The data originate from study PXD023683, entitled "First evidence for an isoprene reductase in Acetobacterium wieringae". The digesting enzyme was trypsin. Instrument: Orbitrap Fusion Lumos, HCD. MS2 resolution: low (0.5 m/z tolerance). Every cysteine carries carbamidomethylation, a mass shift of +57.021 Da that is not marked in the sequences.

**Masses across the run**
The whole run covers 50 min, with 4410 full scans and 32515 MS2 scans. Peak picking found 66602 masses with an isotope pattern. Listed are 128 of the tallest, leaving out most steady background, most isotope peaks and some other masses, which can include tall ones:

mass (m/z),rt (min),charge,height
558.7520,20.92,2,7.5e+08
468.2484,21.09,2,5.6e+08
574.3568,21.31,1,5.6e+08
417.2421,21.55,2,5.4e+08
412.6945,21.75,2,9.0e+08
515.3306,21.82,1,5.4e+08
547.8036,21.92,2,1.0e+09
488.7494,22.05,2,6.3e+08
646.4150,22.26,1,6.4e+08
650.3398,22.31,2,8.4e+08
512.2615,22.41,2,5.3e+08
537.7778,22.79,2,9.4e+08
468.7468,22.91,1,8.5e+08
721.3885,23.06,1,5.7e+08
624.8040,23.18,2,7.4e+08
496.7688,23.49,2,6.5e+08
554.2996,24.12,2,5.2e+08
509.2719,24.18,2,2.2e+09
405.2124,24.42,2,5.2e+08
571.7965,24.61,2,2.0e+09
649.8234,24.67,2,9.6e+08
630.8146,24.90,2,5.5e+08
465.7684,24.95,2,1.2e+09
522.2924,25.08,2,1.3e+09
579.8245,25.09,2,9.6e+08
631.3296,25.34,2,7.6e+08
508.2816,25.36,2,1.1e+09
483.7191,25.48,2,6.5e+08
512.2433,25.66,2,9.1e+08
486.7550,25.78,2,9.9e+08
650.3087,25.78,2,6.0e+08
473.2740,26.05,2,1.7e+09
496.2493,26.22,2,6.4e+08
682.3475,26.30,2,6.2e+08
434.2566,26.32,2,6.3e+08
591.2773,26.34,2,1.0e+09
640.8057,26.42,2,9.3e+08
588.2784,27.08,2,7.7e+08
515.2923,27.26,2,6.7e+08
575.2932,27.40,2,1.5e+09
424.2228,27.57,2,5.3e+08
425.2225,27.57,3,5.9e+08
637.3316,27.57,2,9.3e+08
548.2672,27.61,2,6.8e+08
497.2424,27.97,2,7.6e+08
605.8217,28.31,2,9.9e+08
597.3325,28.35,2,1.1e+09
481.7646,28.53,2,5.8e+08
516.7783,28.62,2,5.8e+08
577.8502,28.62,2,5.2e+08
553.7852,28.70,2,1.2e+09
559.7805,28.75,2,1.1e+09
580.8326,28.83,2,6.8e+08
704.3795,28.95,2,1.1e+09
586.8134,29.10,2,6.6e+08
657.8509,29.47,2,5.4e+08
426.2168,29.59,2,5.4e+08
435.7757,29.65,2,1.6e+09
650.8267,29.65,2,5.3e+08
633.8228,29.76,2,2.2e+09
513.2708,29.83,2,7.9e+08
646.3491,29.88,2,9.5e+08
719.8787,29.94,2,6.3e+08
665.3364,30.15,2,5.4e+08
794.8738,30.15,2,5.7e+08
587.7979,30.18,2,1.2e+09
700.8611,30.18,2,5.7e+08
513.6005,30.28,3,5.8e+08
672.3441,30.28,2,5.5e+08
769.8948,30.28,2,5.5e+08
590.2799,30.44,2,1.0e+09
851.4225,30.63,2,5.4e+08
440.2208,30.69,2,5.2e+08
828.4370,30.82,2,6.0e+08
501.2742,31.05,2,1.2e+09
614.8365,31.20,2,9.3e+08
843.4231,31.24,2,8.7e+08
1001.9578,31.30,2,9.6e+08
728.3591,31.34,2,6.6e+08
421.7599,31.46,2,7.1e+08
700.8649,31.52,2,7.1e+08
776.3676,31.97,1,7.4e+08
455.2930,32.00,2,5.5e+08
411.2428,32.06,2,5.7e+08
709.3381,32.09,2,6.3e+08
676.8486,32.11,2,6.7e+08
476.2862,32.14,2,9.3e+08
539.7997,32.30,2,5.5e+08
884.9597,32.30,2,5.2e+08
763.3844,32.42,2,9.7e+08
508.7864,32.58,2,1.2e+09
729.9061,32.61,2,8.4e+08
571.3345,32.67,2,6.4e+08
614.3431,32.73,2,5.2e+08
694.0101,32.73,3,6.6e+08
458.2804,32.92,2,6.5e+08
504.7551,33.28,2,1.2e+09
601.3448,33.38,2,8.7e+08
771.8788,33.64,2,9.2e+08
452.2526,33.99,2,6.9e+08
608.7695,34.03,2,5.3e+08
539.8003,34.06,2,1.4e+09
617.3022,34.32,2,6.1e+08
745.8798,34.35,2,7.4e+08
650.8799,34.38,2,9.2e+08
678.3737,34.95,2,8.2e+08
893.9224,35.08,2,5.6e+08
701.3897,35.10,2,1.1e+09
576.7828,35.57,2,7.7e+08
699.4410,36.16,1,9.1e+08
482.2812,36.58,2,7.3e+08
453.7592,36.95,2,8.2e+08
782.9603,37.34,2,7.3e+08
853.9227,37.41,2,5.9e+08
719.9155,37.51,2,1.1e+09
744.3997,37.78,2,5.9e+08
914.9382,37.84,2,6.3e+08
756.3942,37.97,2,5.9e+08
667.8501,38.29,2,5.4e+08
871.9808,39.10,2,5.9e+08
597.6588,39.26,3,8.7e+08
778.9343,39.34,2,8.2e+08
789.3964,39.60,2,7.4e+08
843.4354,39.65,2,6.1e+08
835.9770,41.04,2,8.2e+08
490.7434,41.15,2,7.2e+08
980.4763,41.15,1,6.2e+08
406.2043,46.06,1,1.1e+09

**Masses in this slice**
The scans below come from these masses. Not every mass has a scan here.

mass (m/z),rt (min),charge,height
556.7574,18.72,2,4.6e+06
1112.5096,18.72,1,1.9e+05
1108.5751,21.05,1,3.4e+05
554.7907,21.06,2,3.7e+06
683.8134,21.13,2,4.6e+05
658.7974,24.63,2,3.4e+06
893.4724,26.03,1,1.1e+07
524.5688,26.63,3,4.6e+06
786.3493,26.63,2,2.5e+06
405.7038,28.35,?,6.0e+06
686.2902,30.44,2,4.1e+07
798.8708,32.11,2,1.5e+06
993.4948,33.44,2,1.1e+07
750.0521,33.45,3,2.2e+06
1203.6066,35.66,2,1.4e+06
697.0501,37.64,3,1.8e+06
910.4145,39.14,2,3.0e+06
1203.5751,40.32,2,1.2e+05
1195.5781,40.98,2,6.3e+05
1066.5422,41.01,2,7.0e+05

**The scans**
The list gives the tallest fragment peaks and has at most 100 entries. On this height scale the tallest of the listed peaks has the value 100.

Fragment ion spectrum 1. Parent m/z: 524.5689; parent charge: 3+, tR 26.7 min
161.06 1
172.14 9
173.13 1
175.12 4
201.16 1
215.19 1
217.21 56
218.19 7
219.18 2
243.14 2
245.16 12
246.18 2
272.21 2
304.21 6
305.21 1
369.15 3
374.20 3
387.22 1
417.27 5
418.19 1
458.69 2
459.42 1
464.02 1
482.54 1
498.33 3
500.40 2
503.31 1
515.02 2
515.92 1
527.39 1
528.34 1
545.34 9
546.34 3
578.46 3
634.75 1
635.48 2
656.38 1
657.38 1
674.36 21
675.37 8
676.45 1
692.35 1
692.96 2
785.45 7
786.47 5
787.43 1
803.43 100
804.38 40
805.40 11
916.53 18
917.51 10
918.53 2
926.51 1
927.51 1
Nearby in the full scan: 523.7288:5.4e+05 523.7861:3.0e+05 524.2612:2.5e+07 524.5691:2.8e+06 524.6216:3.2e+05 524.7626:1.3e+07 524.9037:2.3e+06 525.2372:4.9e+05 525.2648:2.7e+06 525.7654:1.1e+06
Ranked matches:
* GMDINNEYHPEPR, probability 0.90
Assignments:
m/z 175.12: y1
m/z 272.21: y2
m/z 498.33: y4
m/z 635.48: y5
m/z 578.46: y9++
m/z 304.21: b3
m/z 417.27: b4
m/z 418.19: b4 iso1

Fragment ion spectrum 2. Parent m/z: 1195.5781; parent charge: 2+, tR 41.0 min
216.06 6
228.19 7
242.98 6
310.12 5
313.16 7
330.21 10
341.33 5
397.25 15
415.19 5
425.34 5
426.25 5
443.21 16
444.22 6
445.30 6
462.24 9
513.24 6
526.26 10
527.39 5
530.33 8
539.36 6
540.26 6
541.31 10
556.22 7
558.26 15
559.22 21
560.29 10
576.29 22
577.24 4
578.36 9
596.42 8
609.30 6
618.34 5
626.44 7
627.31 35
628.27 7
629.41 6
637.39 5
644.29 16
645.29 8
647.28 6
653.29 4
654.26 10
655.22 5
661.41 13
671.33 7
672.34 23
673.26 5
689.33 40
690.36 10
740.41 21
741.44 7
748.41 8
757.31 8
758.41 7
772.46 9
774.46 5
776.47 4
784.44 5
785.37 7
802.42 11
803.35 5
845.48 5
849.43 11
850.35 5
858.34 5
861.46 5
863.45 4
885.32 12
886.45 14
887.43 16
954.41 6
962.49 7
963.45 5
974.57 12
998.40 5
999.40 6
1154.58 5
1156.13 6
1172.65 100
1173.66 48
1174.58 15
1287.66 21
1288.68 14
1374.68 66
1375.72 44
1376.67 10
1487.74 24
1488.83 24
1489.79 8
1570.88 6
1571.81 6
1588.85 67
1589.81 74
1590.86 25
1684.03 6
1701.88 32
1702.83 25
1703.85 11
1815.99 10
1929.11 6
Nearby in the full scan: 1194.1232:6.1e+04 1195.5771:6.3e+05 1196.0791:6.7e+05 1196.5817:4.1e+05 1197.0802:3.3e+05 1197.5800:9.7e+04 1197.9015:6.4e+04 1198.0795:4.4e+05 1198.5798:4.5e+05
Ranked matches:
* MDSQNLITLSDPTSFITESYK, probability 0.99
Assignments:
m/z 310.12: y2
m/z 397.25: y3
m/z 526.26: y4
m/z 627.31: y5
m/z 740.41: y6
m/z 887.43: y7
m/z 974.57: y8
m/z 1172.65: y10
m/z 1287.66: y11
m/z 644.29: y11++
m/z 1374.68: y12
m/z 1487.74: y13
m/z 1588.85: y14
m/z 1701.88: y15
m/z 1929.11: y17
m/z 462.24: b4
m/z 576.29: b5
m/z 689.33: b6
m/z 802.42: b7
m/z 609.30: y5-H2O
m/z 1154.58: y10-H2O
m/z 1570.88: y14-H2O
m/z 558.26: b5-H2O
m/z 559.22: b5-NH3
m/z 671.33: b6-H2O
m/z 672.34: b6-NH3
m/z 784.44: b7-H2O
m/z 785.37: b7-NH3
m/z 885.32: b8-H2O
m/z 886.45: b8-NH3
m/z 998.40: b9-H2O
m/z 999.40: b9-NH3
m/z 661.41: a6
m/z 774.46: a7
m/z 560.29: b5-NH3 iso1
m/z 577.24: b5 iso1
m/z 628.27: y5 iso1
m/z 673.26: b6-NH3 iso1
m/z 690.36: b6 iso1
m/z 741.44: y6 iso1
m/z 803.35: b7 iso1
m/z 1173.66: y10 iso1
m/z 1288.68: y11 iso1
m/z 1375.72: y12 iso1
m/z 1488.83: y13 iso1
m/z 1589.81: y14 iso1
m/z 1702.83: y15 iso1

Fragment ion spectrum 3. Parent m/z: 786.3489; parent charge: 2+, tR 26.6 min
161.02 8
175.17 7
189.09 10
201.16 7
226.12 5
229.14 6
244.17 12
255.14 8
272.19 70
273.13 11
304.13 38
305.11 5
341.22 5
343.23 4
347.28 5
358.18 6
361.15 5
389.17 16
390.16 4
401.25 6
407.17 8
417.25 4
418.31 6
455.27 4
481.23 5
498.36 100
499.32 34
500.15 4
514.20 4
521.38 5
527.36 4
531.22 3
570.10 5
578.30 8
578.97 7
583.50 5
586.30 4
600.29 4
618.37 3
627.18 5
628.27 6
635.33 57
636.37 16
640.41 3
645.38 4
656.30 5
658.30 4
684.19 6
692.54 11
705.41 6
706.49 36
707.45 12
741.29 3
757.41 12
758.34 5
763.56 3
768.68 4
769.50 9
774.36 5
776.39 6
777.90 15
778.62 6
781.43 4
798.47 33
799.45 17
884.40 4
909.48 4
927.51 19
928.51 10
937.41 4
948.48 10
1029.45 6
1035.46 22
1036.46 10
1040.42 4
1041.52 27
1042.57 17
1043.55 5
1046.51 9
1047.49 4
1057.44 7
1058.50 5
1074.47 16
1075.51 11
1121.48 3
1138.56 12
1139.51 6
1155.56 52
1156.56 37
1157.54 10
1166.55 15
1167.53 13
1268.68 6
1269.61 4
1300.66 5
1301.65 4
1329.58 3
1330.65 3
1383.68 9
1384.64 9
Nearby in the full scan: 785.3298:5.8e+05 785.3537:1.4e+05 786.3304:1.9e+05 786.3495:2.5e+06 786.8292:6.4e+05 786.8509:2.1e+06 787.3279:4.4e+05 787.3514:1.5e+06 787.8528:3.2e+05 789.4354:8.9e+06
Same neutral mass as scan 1, in a different charge state and at about the same time. The peaks in common include that scan's b3, b4, y1, y2, y4, y5 and y9++.
Ranked matches:
* GMDINNEYHPEPR, probability 0.99
Assignments:
m/z 175.17: y1
m/z 272.19: y2
m/z 401.25: y3
m/z 498.36: y4
m/z 635.33: y5
m/z 798.47: y6
m/z 927.51: y7
m/z 1041.52: y8
m/z 521.38: y8++
m/z 1155.56: y9
m/z 578.30: y9++
m/z 1268.68: y10
m/z 1383.68: y11
m/z 692.54: y11++
m/z 189.09: b2
m/z 304.13: b3
m/z 417.25: b4
m/z 531.22: b5
m/z 645.38: b6
m/z 774.36: b7
m/z 937.41: b8
m/z 1074.47: b9
m/z 1300.66: b11
m/z 255.14: y2-NH3
m/z 481.23: y4-NH3
m/z 618.37: y5-NH3
m/z 781.43: y6-NH3
m/z 1138.56: y9-NH3
m/z 514.20: b5-NH3
m/z 628.27: b6-NH3
m/z 757.41: b7-NH3
m/z 1057.44: b9-NH3
m/z 161.02: a2
m/z 389.17: a4
m/z 1046.51: a9
m/z 499.32: y4 iso1
m/z 636.37: y5 iso1
m/z 758.34: b7-NH3 iso1
m/z 799.45: y6 iso1
m/z 928.51: y7 iso1
m/z 1042.57: y8 iso1
m/z 1058.50: b9-NH3 iso1
m/z 1075.51: b9 iso1
m/z 1139.51: y9-NH3 iso1
m/z 1156.56: y9 iso1
m/z 1269.61: y10 iso1
m/z 1301.65: b11 iso1
m/z 1384.64: y11 iso1

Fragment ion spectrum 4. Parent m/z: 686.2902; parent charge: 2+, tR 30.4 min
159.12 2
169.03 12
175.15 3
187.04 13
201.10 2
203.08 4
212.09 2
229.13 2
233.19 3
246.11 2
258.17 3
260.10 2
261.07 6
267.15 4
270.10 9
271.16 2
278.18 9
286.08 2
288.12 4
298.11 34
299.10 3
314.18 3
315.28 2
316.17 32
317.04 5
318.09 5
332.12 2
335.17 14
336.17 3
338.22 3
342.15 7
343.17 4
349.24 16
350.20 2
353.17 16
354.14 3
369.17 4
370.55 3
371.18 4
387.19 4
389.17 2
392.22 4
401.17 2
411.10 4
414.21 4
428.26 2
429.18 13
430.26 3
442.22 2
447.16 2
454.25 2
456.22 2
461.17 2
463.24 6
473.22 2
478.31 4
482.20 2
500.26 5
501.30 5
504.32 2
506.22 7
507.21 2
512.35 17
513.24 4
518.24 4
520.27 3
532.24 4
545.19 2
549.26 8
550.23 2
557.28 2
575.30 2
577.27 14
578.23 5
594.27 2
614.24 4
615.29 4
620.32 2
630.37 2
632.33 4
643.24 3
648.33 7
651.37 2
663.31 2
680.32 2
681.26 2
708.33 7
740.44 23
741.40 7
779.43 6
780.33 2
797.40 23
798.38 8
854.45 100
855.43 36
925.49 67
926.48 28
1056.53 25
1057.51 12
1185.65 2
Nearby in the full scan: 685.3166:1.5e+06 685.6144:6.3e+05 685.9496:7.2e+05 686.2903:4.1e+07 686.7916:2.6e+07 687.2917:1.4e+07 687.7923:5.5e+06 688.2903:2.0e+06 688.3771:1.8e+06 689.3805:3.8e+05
Ranked matches:
* EGEMAGGPMYAMK, probability 0.99
Assignments:
m/z 278.18: y2
m/z 349.24: y3
m/z 512.35: y4
m/z 643.24: y5
m/z 740.44: y6
m/z 797.40: y7
m/z 854.45: y8
m/z 925.49: y9
m/z 1056.53: y10
m/z 1185.65: y11
m/z 187.04: b2
m/z 316.17: b3
m/z 447.16: b4
m/z 518.24: b5
m/z 575.30: b6
m/z 632.33: b7
m/z 779.43: y7-H2O
m/z 169.03: b2-H2O
m/z 298.11: b3-H2O
m/z 429.18: b4-H2O
m/z 500.26: b5-H2O
m/z 557.28: b6-H2O
m/z 614.24: b7-H2O
m/z 159.12: a2
m/z 288.12: a3
m/z 350.20: y3 iso1
m/z 430.26: b4-H2O iso1
m/z 513.24: y4 iso1
m/z 741.40: y6 iso1
m/z 798.38: y7 iso1
m/z 855.43: y8 iso1
m/z 926.48: y9 iso1
m/z 1057.51: y10 iso1

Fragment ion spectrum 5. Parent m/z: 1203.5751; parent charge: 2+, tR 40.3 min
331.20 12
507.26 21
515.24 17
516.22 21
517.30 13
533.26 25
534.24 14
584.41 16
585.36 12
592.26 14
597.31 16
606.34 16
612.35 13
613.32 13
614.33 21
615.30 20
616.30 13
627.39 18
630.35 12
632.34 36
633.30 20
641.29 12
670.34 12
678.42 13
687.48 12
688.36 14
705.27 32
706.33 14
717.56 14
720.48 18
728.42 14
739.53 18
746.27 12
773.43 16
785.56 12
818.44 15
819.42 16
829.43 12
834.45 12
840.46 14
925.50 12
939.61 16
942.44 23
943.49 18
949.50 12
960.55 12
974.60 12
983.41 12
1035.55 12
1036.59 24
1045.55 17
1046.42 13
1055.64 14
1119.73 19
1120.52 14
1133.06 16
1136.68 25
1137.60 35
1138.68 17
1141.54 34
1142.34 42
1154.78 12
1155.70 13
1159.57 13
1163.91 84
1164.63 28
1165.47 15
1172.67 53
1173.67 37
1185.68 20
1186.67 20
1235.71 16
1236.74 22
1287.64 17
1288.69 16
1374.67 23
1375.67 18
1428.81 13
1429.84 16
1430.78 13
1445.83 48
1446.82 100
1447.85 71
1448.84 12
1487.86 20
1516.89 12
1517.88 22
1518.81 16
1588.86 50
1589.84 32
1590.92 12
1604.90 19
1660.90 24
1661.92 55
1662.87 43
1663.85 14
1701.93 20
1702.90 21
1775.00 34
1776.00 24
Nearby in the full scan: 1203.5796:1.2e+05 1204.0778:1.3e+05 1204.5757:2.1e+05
Relative to scan 2, this peptide measures about 15.99 Da heavier. The peaks in common include that scan's y5, y8, y10, y11, y12, y13, y14 and y15. Moved by the same mass: that scan's b5 to 592.26, b6 to 705.27, b7 to 818.44.
Ranked matches:
* M[+15.9949]DSQNLITLSDPTSFITESYK, probability 0.90
Assignments:
m/z 627.39: y5
m/z 974.60: y8
m/z 1172.67: y10
m/z 1287.64: y11
m/z 1374.67: y12
m/z 1487.86: y13
m/z 1588.86: y14
m/z 1701.93: y15
m/z 592.26: b5
m/z 705.27: b6
m/z 818.44: b7
m/z 1119.73: b10
m/z 688.36: b6-NH3
m/z 706.33: b6 iso1
m/z 1173.67: y10 iso1
m/z 1288.69: y11 iso1
m/z 1375.67: y12 iso1
m/z 1589.84: y14 iso1
m/z 1702.90: y15 iso1

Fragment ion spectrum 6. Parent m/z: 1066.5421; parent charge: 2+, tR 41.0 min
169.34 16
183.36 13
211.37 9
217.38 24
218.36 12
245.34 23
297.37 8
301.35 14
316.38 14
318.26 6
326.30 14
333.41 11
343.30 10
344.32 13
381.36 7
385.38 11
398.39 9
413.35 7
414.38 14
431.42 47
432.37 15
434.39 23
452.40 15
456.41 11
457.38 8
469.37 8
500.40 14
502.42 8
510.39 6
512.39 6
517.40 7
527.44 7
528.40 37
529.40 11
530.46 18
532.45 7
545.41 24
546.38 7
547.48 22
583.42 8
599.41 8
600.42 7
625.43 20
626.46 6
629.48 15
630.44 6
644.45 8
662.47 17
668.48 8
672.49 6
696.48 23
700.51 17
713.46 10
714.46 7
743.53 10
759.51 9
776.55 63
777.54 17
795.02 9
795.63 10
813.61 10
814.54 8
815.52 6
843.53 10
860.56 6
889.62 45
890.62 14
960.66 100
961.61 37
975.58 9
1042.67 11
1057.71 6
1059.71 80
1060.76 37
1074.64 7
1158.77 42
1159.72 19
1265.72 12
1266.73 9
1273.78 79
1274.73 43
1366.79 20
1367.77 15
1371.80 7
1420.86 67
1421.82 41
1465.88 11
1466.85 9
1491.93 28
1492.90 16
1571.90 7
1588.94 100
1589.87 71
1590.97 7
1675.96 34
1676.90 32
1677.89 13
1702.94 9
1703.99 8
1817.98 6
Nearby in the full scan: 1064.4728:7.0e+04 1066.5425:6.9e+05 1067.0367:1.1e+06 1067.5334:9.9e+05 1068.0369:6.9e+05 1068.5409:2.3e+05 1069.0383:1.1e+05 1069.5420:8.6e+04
Ranked matches:
* EVDIPIVTGGFIETEEEVR, probability 0.45
* GREAINTARNGGYKPDEQR, probability 0.15
More than one peptide fits the precursor and some of the fragments.
Assignments, assuming the first:
m/z 532.45: y4
m/z 1265.72: y11
m/z 1366.79: y12
m/z 1465.88: y13
m/z 1675.96: y15
m/z 344.32: b3
m/z 644.45: y5-NH3
m/z 326.30: b3-H2O
m/z 1057.71: prec-H2O++
m/z 1266.73: y11 iso1
m/z 1367.77: y12 iso1
m/z 1466.85: y13 iso1
m/z 1676.90: y15 iso1

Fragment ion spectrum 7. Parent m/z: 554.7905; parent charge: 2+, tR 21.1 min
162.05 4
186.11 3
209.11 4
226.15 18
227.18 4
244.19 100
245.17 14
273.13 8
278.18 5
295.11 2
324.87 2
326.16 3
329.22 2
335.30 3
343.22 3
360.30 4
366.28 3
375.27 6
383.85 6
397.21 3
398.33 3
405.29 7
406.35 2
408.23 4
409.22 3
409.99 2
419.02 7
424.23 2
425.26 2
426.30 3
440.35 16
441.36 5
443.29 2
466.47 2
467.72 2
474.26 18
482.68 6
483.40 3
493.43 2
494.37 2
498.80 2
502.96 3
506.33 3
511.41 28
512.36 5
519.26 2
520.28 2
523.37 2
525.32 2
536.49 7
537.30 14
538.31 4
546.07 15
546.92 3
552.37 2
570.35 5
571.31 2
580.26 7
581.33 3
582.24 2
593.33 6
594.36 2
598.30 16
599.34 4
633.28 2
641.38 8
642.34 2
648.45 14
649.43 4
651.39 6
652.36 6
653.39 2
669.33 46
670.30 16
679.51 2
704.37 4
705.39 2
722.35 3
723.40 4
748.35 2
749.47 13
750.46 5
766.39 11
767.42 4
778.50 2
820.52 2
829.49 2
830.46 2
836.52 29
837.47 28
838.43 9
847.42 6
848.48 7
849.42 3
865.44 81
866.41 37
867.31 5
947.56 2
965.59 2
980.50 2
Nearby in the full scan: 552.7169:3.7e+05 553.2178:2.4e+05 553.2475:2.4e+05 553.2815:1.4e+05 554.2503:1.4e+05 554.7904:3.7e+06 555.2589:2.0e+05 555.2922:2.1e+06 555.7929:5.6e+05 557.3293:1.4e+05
Ranked matches:
* SGQSTHAPVPK, probability 0.99
Assignments:
m/z 244.19: y2
m/z 440.35: y4
m/z 511.41: y5
m/z 648.45: y6
m/z 749.47: y7
m/z 836.52: y8
m/z 273.13: b3
m/z 360.30: b4
m/z 598.30: b6
m/z 669.33: b7
m/z 766.39: b8
m/z 865.44: b9
m/z 226.15: y2-H2O
m/z 443.29: b5-H2O
m/z 580.26: b6-H2O
m/z 651.39: b7-H2O
m/z 748.35: b8-H2O
m/z 847.42: b9-H2O
m/z 848.48: b9-NH3
m/z 641.38: a7
m/z 546.07: prec-H2O++
m/z 441.36: y4 iso1
m/z 512.36: y5 iso1
m/z 599.34: b6 iso1
m/z 649.43: y6 iso1
m/z 670.30: b7 iso1
m/z 750.46: y7 iso1
m/z 767.42: b8 iso1
m/z 849.42: b9-NH3 iso1
m/z 866.41: b9 iso1

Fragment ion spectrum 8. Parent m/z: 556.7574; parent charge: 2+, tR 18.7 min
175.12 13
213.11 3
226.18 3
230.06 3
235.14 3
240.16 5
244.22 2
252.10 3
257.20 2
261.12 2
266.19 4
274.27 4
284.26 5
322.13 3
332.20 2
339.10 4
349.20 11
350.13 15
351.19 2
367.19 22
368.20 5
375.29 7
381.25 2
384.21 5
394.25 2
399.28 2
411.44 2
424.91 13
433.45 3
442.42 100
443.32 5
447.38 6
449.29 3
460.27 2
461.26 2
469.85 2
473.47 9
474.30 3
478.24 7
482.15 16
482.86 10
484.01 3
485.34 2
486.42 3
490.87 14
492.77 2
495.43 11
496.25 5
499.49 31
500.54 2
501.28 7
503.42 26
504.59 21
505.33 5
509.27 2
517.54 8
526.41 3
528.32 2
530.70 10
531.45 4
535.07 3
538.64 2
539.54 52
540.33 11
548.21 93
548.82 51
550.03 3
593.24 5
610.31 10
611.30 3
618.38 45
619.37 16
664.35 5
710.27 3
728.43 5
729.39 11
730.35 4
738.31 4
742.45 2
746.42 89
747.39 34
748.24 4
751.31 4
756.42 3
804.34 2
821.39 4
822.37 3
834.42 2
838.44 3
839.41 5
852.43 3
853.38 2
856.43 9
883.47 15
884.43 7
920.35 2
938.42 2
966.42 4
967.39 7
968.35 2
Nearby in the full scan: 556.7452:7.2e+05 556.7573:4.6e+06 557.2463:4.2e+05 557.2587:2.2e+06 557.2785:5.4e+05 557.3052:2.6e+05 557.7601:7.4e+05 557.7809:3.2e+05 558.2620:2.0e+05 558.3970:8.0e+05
Ranked matches:
* DNHQDQTVR, probability 0.99
Assignments:
m/z 175.12: y1
m/z 274.27: y2
m/z 375.29: y3
m/z 503.42: y4
m/z 618.38: y5
m/z 746.42: y6
m/z 883.47: y7
m/z 442.42: y7++
m/z 499.49: y8++
m/z 230.06: b2
m/z 367.19: b3
m/z 610.31: b5
m/z 738.31: b6
m/z 839.41: b7
m/z 938.42: b8
m/z 257.20: y2-NH3
m/z 485.34: y4-H2O
m/z 728.43: y6-H2O
m/z 729.39: y6-NH3
m/z 213.11: b2-NH3
m/z 349.20: b3-H2O
m/z 350.13: b3-NH3
m/z 478.24: b4-NH3
m/z 593.24: b5-NH3
m/z 821.39: b7-H2O
m/z 339.10: a3
m/z 548.21: prec-H2O++
m/z 351.19: b3-NH3 iso1
m/z 368.20: b3 iso1
m/z 611.30: b5 iso1
m/z 619.37: y5 iso1
m/z 730.35: y6-NH3 iso1
m/z 747.39: y6 iso1
m/z 884.43: y7 iso1

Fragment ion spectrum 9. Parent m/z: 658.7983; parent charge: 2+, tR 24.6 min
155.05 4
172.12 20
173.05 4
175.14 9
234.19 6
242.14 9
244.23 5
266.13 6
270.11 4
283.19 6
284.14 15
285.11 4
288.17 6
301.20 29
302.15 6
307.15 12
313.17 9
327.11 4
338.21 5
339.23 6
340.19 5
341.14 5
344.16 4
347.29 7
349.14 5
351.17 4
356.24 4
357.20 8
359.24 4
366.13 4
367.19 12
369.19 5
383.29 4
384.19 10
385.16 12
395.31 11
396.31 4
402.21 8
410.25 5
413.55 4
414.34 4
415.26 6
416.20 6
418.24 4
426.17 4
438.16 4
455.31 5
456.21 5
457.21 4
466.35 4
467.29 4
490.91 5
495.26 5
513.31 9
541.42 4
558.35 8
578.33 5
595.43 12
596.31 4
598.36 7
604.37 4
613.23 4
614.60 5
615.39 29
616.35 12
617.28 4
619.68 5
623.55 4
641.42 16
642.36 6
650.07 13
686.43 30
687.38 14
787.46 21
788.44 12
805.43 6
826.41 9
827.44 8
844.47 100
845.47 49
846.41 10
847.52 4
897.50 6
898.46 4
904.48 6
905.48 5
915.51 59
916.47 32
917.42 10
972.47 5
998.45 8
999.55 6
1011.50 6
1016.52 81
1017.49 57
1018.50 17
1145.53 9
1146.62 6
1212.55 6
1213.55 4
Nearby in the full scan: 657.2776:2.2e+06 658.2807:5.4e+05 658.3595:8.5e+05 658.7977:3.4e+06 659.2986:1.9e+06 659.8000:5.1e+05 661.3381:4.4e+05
Ranked matches:
* NGETAGTAGYGYR, probability 0.99
Assignments:
m/z 175.14: y1
m/z 338.21: y2
m/z 395.31: y3
m/z 558.35: y4
m/z 615.39: y5
m/z 686.43: y6
m/z 787.46: y7
m/z 844.47: y8
m/z 915.51: y9
m/z 1016.52: y10
m/z 1145.53: y11
m/z 172.12: b2
m/z 301.20: b3
m/z 402.21: b4
m/z 598.36: y5-NH3
m/z 826.41: y8-H2O
m/z 897.50: y9-H2O
m/z 998.45: y10-H2O
m/z 155.05: b2-NH3
m/z 283.19: b3-H2O
m/z 284.14: b3-NH3
m/z 384.19: b4-H2O
m/z 385.16: b4-NH3
m/z 455.31: b5-H2O
m/z 513.31: b6-NH3
m/z 904.48: b10-H2O
m/z 650.07: prec-H2O++
m/z 396.31: y3 iso1
m/z 616.35: y5 iso1
m/z 687.38: y6 iso1
m/z 788.44: y7 iso1
m/z 845.47: y8 iso1
m/z 916.47: y9 iso1
m/z 1017.49: y10 iso1
m/z 1146.62: y11 iso1

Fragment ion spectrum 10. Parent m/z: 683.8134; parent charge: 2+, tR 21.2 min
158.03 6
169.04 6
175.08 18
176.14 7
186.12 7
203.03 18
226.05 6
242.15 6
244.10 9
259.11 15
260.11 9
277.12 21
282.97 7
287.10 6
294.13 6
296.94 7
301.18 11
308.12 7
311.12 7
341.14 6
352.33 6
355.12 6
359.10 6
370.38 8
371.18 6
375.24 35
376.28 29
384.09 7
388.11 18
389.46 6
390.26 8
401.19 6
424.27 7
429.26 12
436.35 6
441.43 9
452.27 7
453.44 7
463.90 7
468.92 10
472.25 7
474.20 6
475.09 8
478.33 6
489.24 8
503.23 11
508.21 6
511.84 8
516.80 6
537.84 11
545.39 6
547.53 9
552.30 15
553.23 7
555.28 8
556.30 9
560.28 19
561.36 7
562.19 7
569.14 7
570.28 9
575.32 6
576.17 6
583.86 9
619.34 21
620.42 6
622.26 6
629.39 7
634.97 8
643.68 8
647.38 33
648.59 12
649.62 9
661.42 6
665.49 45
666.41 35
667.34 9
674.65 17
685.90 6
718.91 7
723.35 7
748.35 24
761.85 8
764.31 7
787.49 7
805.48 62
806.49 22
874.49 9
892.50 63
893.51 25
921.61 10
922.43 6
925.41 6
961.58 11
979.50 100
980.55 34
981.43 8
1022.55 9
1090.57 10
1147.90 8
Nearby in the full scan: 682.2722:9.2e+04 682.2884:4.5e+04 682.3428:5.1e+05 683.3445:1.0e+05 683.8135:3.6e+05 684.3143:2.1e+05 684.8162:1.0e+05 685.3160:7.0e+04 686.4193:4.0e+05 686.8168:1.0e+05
Ranked matches:
* SDGQSSGTSGQSLR, probability 0.99
Assignments:
m/z 375.24: y3
m/z 503.23: y4
m/z 560.28: y5
m/z 647.38: y6
m/z 748.35: y7
m/z 805.48: y8
m/z 892.50: y9
m/z 979.50: y10
m/z 203.03: b2
m/z 260.11: b3
m/z 388.11: b4
m/z 475.09: b5
m/z 562.19: b6
m/z 619.34: b7
m/z 158.03: y1-NH3
m/z 629.39: y6-H2O
m/z 787.49: y8-H2O
m/z 874.49: y9-H2O
m/z 1090.57: y11-NH3
m/z 242.15: b3-H2O
m/z 175.08: y1 or a2
m/z 561.36: y5 iso1
m/z 620.42: b7 iso1
m/z 806.49: y8 iso1
m/z 893.51: y9 iso1
m/z 980.55: y10 iso1

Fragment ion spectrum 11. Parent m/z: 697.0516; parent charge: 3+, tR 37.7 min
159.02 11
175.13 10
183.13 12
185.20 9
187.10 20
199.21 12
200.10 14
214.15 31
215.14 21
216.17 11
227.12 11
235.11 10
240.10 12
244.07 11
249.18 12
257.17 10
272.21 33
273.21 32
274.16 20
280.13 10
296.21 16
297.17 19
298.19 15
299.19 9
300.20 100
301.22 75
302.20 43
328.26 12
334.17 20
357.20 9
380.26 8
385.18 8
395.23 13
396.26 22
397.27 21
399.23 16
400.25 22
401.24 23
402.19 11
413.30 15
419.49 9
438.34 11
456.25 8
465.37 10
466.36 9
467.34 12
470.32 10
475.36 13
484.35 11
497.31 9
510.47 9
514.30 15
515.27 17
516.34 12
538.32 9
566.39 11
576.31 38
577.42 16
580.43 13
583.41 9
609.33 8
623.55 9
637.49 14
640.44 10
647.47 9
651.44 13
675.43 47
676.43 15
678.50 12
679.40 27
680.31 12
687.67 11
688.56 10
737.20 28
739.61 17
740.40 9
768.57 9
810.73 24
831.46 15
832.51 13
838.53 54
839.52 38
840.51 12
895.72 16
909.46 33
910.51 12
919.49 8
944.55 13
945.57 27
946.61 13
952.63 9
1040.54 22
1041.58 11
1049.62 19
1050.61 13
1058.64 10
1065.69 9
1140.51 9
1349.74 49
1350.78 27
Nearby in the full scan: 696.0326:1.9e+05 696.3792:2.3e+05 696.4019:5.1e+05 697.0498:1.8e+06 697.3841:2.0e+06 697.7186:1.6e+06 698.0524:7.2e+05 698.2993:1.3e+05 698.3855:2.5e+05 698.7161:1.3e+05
Ranked matches:
* DALIAQKPLVMAYVTDNVK, probability 0.99
Assignments:
m/z 475.36: y4
m/z 576.31: y5
m/z 675.43: y6
m/z 838.53: y7
m/z 909.46: y8
m/z 1040.54: y9
m/z 1349.74: y12
m/z 739.61: y13++
m/z 895.72: y16++
m/z 187.10: b2
m/z 300.20: b3
m/z 413.30: b4
m/z 484.35: b5
m/z 419.49: b8++
m/z 1049.62: b10
m/z 395.23: b4-H2O
m/z 272.21: a3
m/z 577.42: y5 iso1
m/z 676.43: y6 iso1
m/z 910.51: y8 iso1
m/z 1041.58: y9 iso1
m/z 1050.61: b10 iso1
m/z 1350.78: y12 iso1

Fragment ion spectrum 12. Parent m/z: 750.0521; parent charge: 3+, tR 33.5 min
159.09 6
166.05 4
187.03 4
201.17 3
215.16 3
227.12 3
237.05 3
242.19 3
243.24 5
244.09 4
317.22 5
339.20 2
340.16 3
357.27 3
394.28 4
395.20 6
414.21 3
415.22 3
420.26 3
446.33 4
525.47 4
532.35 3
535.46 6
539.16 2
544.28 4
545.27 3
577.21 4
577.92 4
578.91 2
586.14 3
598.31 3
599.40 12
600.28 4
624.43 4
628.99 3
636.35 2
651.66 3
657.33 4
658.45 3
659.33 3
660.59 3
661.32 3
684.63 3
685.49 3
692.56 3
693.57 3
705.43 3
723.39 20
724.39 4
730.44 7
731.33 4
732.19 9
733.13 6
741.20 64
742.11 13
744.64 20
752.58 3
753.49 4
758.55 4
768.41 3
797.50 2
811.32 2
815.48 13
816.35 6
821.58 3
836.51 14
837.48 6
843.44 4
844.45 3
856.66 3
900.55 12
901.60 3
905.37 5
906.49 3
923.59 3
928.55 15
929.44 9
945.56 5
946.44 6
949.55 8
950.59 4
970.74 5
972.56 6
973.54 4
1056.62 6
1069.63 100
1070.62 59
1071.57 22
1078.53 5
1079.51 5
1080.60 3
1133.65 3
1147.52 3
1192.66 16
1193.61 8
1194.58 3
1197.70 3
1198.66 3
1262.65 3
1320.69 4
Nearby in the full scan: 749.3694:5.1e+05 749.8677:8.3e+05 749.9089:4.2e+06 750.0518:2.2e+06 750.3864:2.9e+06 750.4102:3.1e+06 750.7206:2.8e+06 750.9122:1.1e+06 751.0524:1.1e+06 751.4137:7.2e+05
Ranked matches: none found

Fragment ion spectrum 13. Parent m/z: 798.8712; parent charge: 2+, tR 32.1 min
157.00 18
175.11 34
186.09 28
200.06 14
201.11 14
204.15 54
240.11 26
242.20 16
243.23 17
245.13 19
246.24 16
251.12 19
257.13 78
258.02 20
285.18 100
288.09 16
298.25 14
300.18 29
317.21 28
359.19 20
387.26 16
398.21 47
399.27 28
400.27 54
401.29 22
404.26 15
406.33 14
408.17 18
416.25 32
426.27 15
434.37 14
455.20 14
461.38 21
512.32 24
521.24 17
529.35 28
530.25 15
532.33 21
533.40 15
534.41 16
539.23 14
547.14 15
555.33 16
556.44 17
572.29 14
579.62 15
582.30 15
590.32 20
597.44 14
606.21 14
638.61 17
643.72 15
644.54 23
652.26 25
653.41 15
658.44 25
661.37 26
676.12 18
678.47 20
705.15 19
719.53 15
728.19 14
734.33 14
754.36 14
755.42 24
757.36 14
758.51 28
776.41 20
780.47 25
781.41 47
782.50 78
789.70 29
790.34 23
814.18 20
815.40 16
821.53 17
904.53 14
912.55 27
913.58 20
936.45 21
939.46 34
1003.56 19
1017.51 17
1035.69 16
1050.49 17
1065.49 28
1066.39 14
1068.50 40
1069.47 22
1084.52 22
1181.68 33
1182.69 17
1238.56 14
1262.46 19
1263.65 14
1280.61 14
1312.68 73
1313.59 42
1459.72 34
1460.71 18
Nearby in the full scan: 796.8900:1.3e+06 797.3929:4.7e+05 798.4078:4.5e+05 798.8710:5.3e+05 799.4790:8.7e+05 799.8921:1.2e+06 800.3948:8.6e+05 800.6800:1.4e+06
Ranked matches:
* HFMIEYDEAGSIGK, probability 0.99
Assignments:
m/z 204.15: y2
m/z 317.21: y3
m/z 404.26: y4
m/z 461.38: y5
m/z 532.33: y6
m/z 661.37: y7
m/z 776.41: y8
m/z 939.46: y9
m/z 1068.50: y10
m/z 1181.68: y11
m/z 1312.68: y12
m/z 1459.72: y13
m/z 285.18: b2
m/z 416.25: b3
m/z 529.35: b4
m/z 658.44: b5
m/z 821.53: b6
m/z 936.45: b7
m/z 1065.49: b8
m/z 1280.61: b11
m/z 387.26: y4-NH3
m/z 1050.49: y10-H2O
m/z 398.21: b3-H2O
m/z 257.13: a2
m/z 1066.39: b8 iso1
m/z 1069.47: y10 iso1
m/z 1182.69: y11 iso1
m/z 1313.59: y12 iso1
m/z 1460.71: y13 iso1

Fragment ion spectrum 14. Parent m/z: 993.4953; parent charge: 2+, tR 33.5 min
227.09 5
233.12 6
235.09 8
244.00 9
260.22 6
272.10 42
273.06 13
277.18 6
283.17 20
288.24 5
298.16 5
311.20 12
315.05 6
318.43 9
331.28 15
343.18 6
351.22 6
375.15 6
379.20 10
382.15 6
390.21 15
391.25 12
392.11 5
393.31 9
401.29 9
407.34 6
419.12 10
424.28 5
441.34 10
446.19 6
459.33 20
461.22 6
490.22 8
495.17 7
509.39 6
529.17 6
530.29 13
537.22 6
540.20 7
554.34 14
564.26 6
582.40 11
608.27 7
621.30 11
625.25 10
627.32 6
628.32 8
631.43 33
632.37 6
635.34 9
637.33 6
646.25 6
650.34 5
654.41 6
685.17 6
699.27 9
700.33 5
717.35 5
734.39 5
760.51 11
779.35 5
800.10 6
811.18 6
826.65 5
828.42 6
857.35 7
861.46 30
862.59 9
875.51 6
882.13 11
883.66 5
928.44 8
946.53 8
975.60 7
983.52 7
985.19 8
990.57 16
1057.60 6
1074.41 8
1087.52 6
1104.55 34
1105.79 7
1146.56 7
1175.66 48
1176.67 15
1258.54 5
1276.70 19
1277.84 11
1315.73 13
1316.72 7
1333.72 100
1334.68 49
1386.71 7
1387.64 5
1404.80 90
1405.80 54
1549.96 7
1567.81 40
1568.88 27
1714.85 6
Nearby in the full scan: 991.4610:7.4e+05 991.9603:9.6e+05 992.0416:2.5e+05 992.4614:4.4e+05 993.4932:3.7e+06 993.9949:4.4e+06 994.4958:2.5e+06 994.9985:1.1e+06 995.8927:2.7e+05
Ranked matches:
* TGLFYAGTANETETAQAIK, probability 0.99
Assignments:
m/z 260.22: y2
m/z 331.28: y3
m/z 459.33: y4
m/z 530.29: y5
m/z 631.43: y6
m/z 760.51: y7
m/z 861.46: y8
m/z 990.57: y9
m/z 1104.55: y10
m/z 1175.66: y11
m/z 1276.70: y12
m/z 1333.72: y13
m/z 1404.80: y14
m/z 1567.81: y15
m/z 1714.85: y16
m/z 272.10: b3
m/z 582.40: b5
m/z 441.34: y4-H2O
m/z 1087.52: y10-NH3
m/z 1315.73: y13-H2O
m/z 1386.71: y14-H2O
m/z 401.29: b4-H2O
m/z 564.26: b5-H2O
m/z 635.34: b6-H2O
m/z 554.34: a5
m/z 632.37: y6 iso1
m/z 862.59: y8 iso1
m/z 1176.67: y11 iso1
m/z 1277.84: y12 iso1
m/z 1334.68: y13 iso1
m/z 1405.80: y14 iso1
m/z 1568.88: y15 iso1

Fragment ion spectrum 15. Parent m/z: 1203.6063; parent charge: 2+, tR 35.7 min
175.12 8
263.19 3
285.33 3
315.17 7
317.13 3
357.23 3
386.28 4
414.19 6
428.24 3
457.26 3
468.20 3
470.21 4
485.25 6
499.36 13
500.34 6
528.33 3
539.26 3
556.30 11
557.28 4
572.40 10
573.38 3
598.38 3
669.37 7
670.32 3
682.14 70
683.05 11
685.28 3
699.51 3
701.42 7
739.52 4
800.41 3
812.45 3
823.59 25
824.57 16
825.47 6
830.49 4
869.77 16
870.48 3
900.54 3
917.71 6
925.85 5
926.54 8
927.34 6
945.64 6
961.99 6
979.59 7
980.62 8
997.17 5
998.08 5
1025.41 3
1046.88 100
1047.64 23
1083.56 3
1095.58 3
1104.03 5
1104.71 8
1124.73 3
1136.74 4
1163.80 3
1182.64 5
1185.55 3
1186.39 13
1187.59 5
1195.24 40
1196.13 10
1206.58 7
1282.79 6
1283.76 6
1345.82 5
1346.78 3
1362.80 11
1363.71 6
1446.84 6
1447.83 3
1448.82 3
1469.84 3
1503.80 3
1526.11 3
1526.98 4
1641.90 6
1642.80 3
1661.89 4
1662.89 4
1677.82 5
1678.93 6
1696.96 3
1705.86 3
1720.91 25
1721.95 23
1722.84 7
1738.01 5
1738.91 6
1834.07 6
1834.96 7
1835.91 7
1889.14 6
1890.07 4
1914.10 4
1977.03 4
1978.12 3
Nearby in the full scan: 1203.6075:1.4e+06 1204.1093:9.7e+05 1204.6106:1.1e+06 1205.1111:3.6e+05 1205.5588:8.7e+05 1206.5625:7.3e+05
Ranked matches:
* AQDVAALPYDVYNREEAAIAAR, probability 0.99
Assignments:
m/z 175.12: y1
m/z 317.13: y3
m/z 572.40: y6
m/z 701.42: y7
m/z 830.49: y8
m/z 1362.80: y12
m/z 682.14: y12++
m/z 739.52: y13++
m/z 1738.01: y15
m/z 869.77: y15++
m/z 997.17: y18++
m/z 1046.88: y19++
m/z 315.17: b3
m/z 414.19: b4
m/z 485.25: b5
m/z 556.30: b6
m/z 669.37: b7
m/z 1705.86: b15
m/z 1977.03: b18
m/z 1083.56: y10-NH3
m/z 1720.91: y15-NH3
m/z 468.20: b5-NH3
m/z 539.26: b6-NH3
m/z 386.28: a4
m/z 457.26: a5
m/z 528.33: a6
m/z 1677.82: a15
m/z 557.28: b6 iso1
m/z 573.38: y6 iso1
m/z 670.32: b7 iso1
m/z 1363.71: y12 iso1
m/z 1721.95: y15-NH3 iso1
m/z 1738.91: y15 iso1
m/z 1978.12: b18 iso1

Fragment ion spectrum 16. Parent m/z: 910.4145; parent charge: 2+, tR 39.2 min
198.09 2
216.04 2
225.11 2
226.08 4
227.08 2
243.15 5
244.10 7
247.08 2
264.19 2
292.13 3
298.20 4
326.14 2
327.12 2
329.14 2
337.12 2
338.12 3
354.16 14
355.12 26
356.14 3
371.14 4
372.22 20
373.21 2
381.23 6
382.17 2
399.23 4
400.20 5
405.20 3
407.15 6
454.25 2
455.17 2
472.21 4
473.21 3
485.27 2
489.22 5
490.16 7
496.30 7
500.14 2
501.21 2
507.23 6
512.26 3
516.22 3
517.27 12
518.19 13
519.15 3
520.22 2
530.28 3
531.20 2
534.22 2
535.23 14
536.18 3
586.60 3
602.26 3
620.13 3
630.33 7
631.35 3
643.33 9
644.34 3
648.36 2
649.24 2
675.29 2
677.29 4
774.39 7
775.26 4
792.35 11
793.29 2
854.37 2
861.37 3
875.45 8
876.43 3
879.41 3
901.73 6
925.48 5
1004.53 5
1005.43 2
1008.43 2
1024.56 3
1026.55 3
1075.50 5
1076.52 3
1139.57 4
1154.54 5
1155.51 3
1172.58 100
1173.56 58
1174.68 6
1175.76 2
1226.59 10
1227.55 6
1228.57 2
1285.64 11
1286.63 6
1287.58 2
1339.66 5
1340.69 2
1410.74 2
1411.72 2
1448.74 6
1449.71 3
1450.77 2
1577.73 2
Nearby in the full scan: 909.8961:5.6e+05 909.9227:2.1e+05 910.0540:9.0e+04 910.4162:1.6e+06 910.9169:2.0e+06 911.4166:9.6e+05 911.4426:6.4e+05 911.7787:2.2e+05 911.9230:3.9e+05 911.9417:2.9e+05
Ranked matches: none found

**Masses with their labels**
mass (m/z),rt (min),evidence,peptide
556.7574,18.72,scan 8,DNHQDQTVR
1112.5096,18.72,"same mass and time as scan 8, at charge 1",DNHQDQTVR
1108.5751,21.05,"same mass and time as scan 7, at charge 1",SGQSTHAPVPK
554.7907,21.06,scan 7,SGQSTHAPVPK
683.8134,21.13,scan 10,SDGQSSGTSGQSLR
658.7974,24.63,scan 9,NGETAGTAGYGYR
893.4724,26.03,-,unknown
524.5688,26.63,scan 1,GMDINNEYHPEPR
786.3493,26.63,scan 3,GMDINNEYHPEPR
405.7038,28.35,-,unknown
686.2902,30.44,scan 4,EGEMAGGPMYAMK
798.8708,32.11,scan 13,HFMIEYDEAGSIGK
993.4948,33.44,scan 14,TGLFYAGTANETETAQAIK
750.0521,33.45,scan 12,unknown
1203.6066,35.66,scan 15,AQDVAALPYDVYNREEAAIAAR
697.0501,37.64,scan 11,DALIAQKPLVMAYVTDNVK
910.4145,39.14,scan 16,unknown
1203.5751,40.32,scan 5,M[+15.9949]DSQNLITLSDPTSFITESYK
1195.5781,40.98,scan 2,MDSQNLITLSDPTSFITESYK
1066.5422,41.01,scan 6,EVDIPIVTGGFIETEEEVR (only a guess)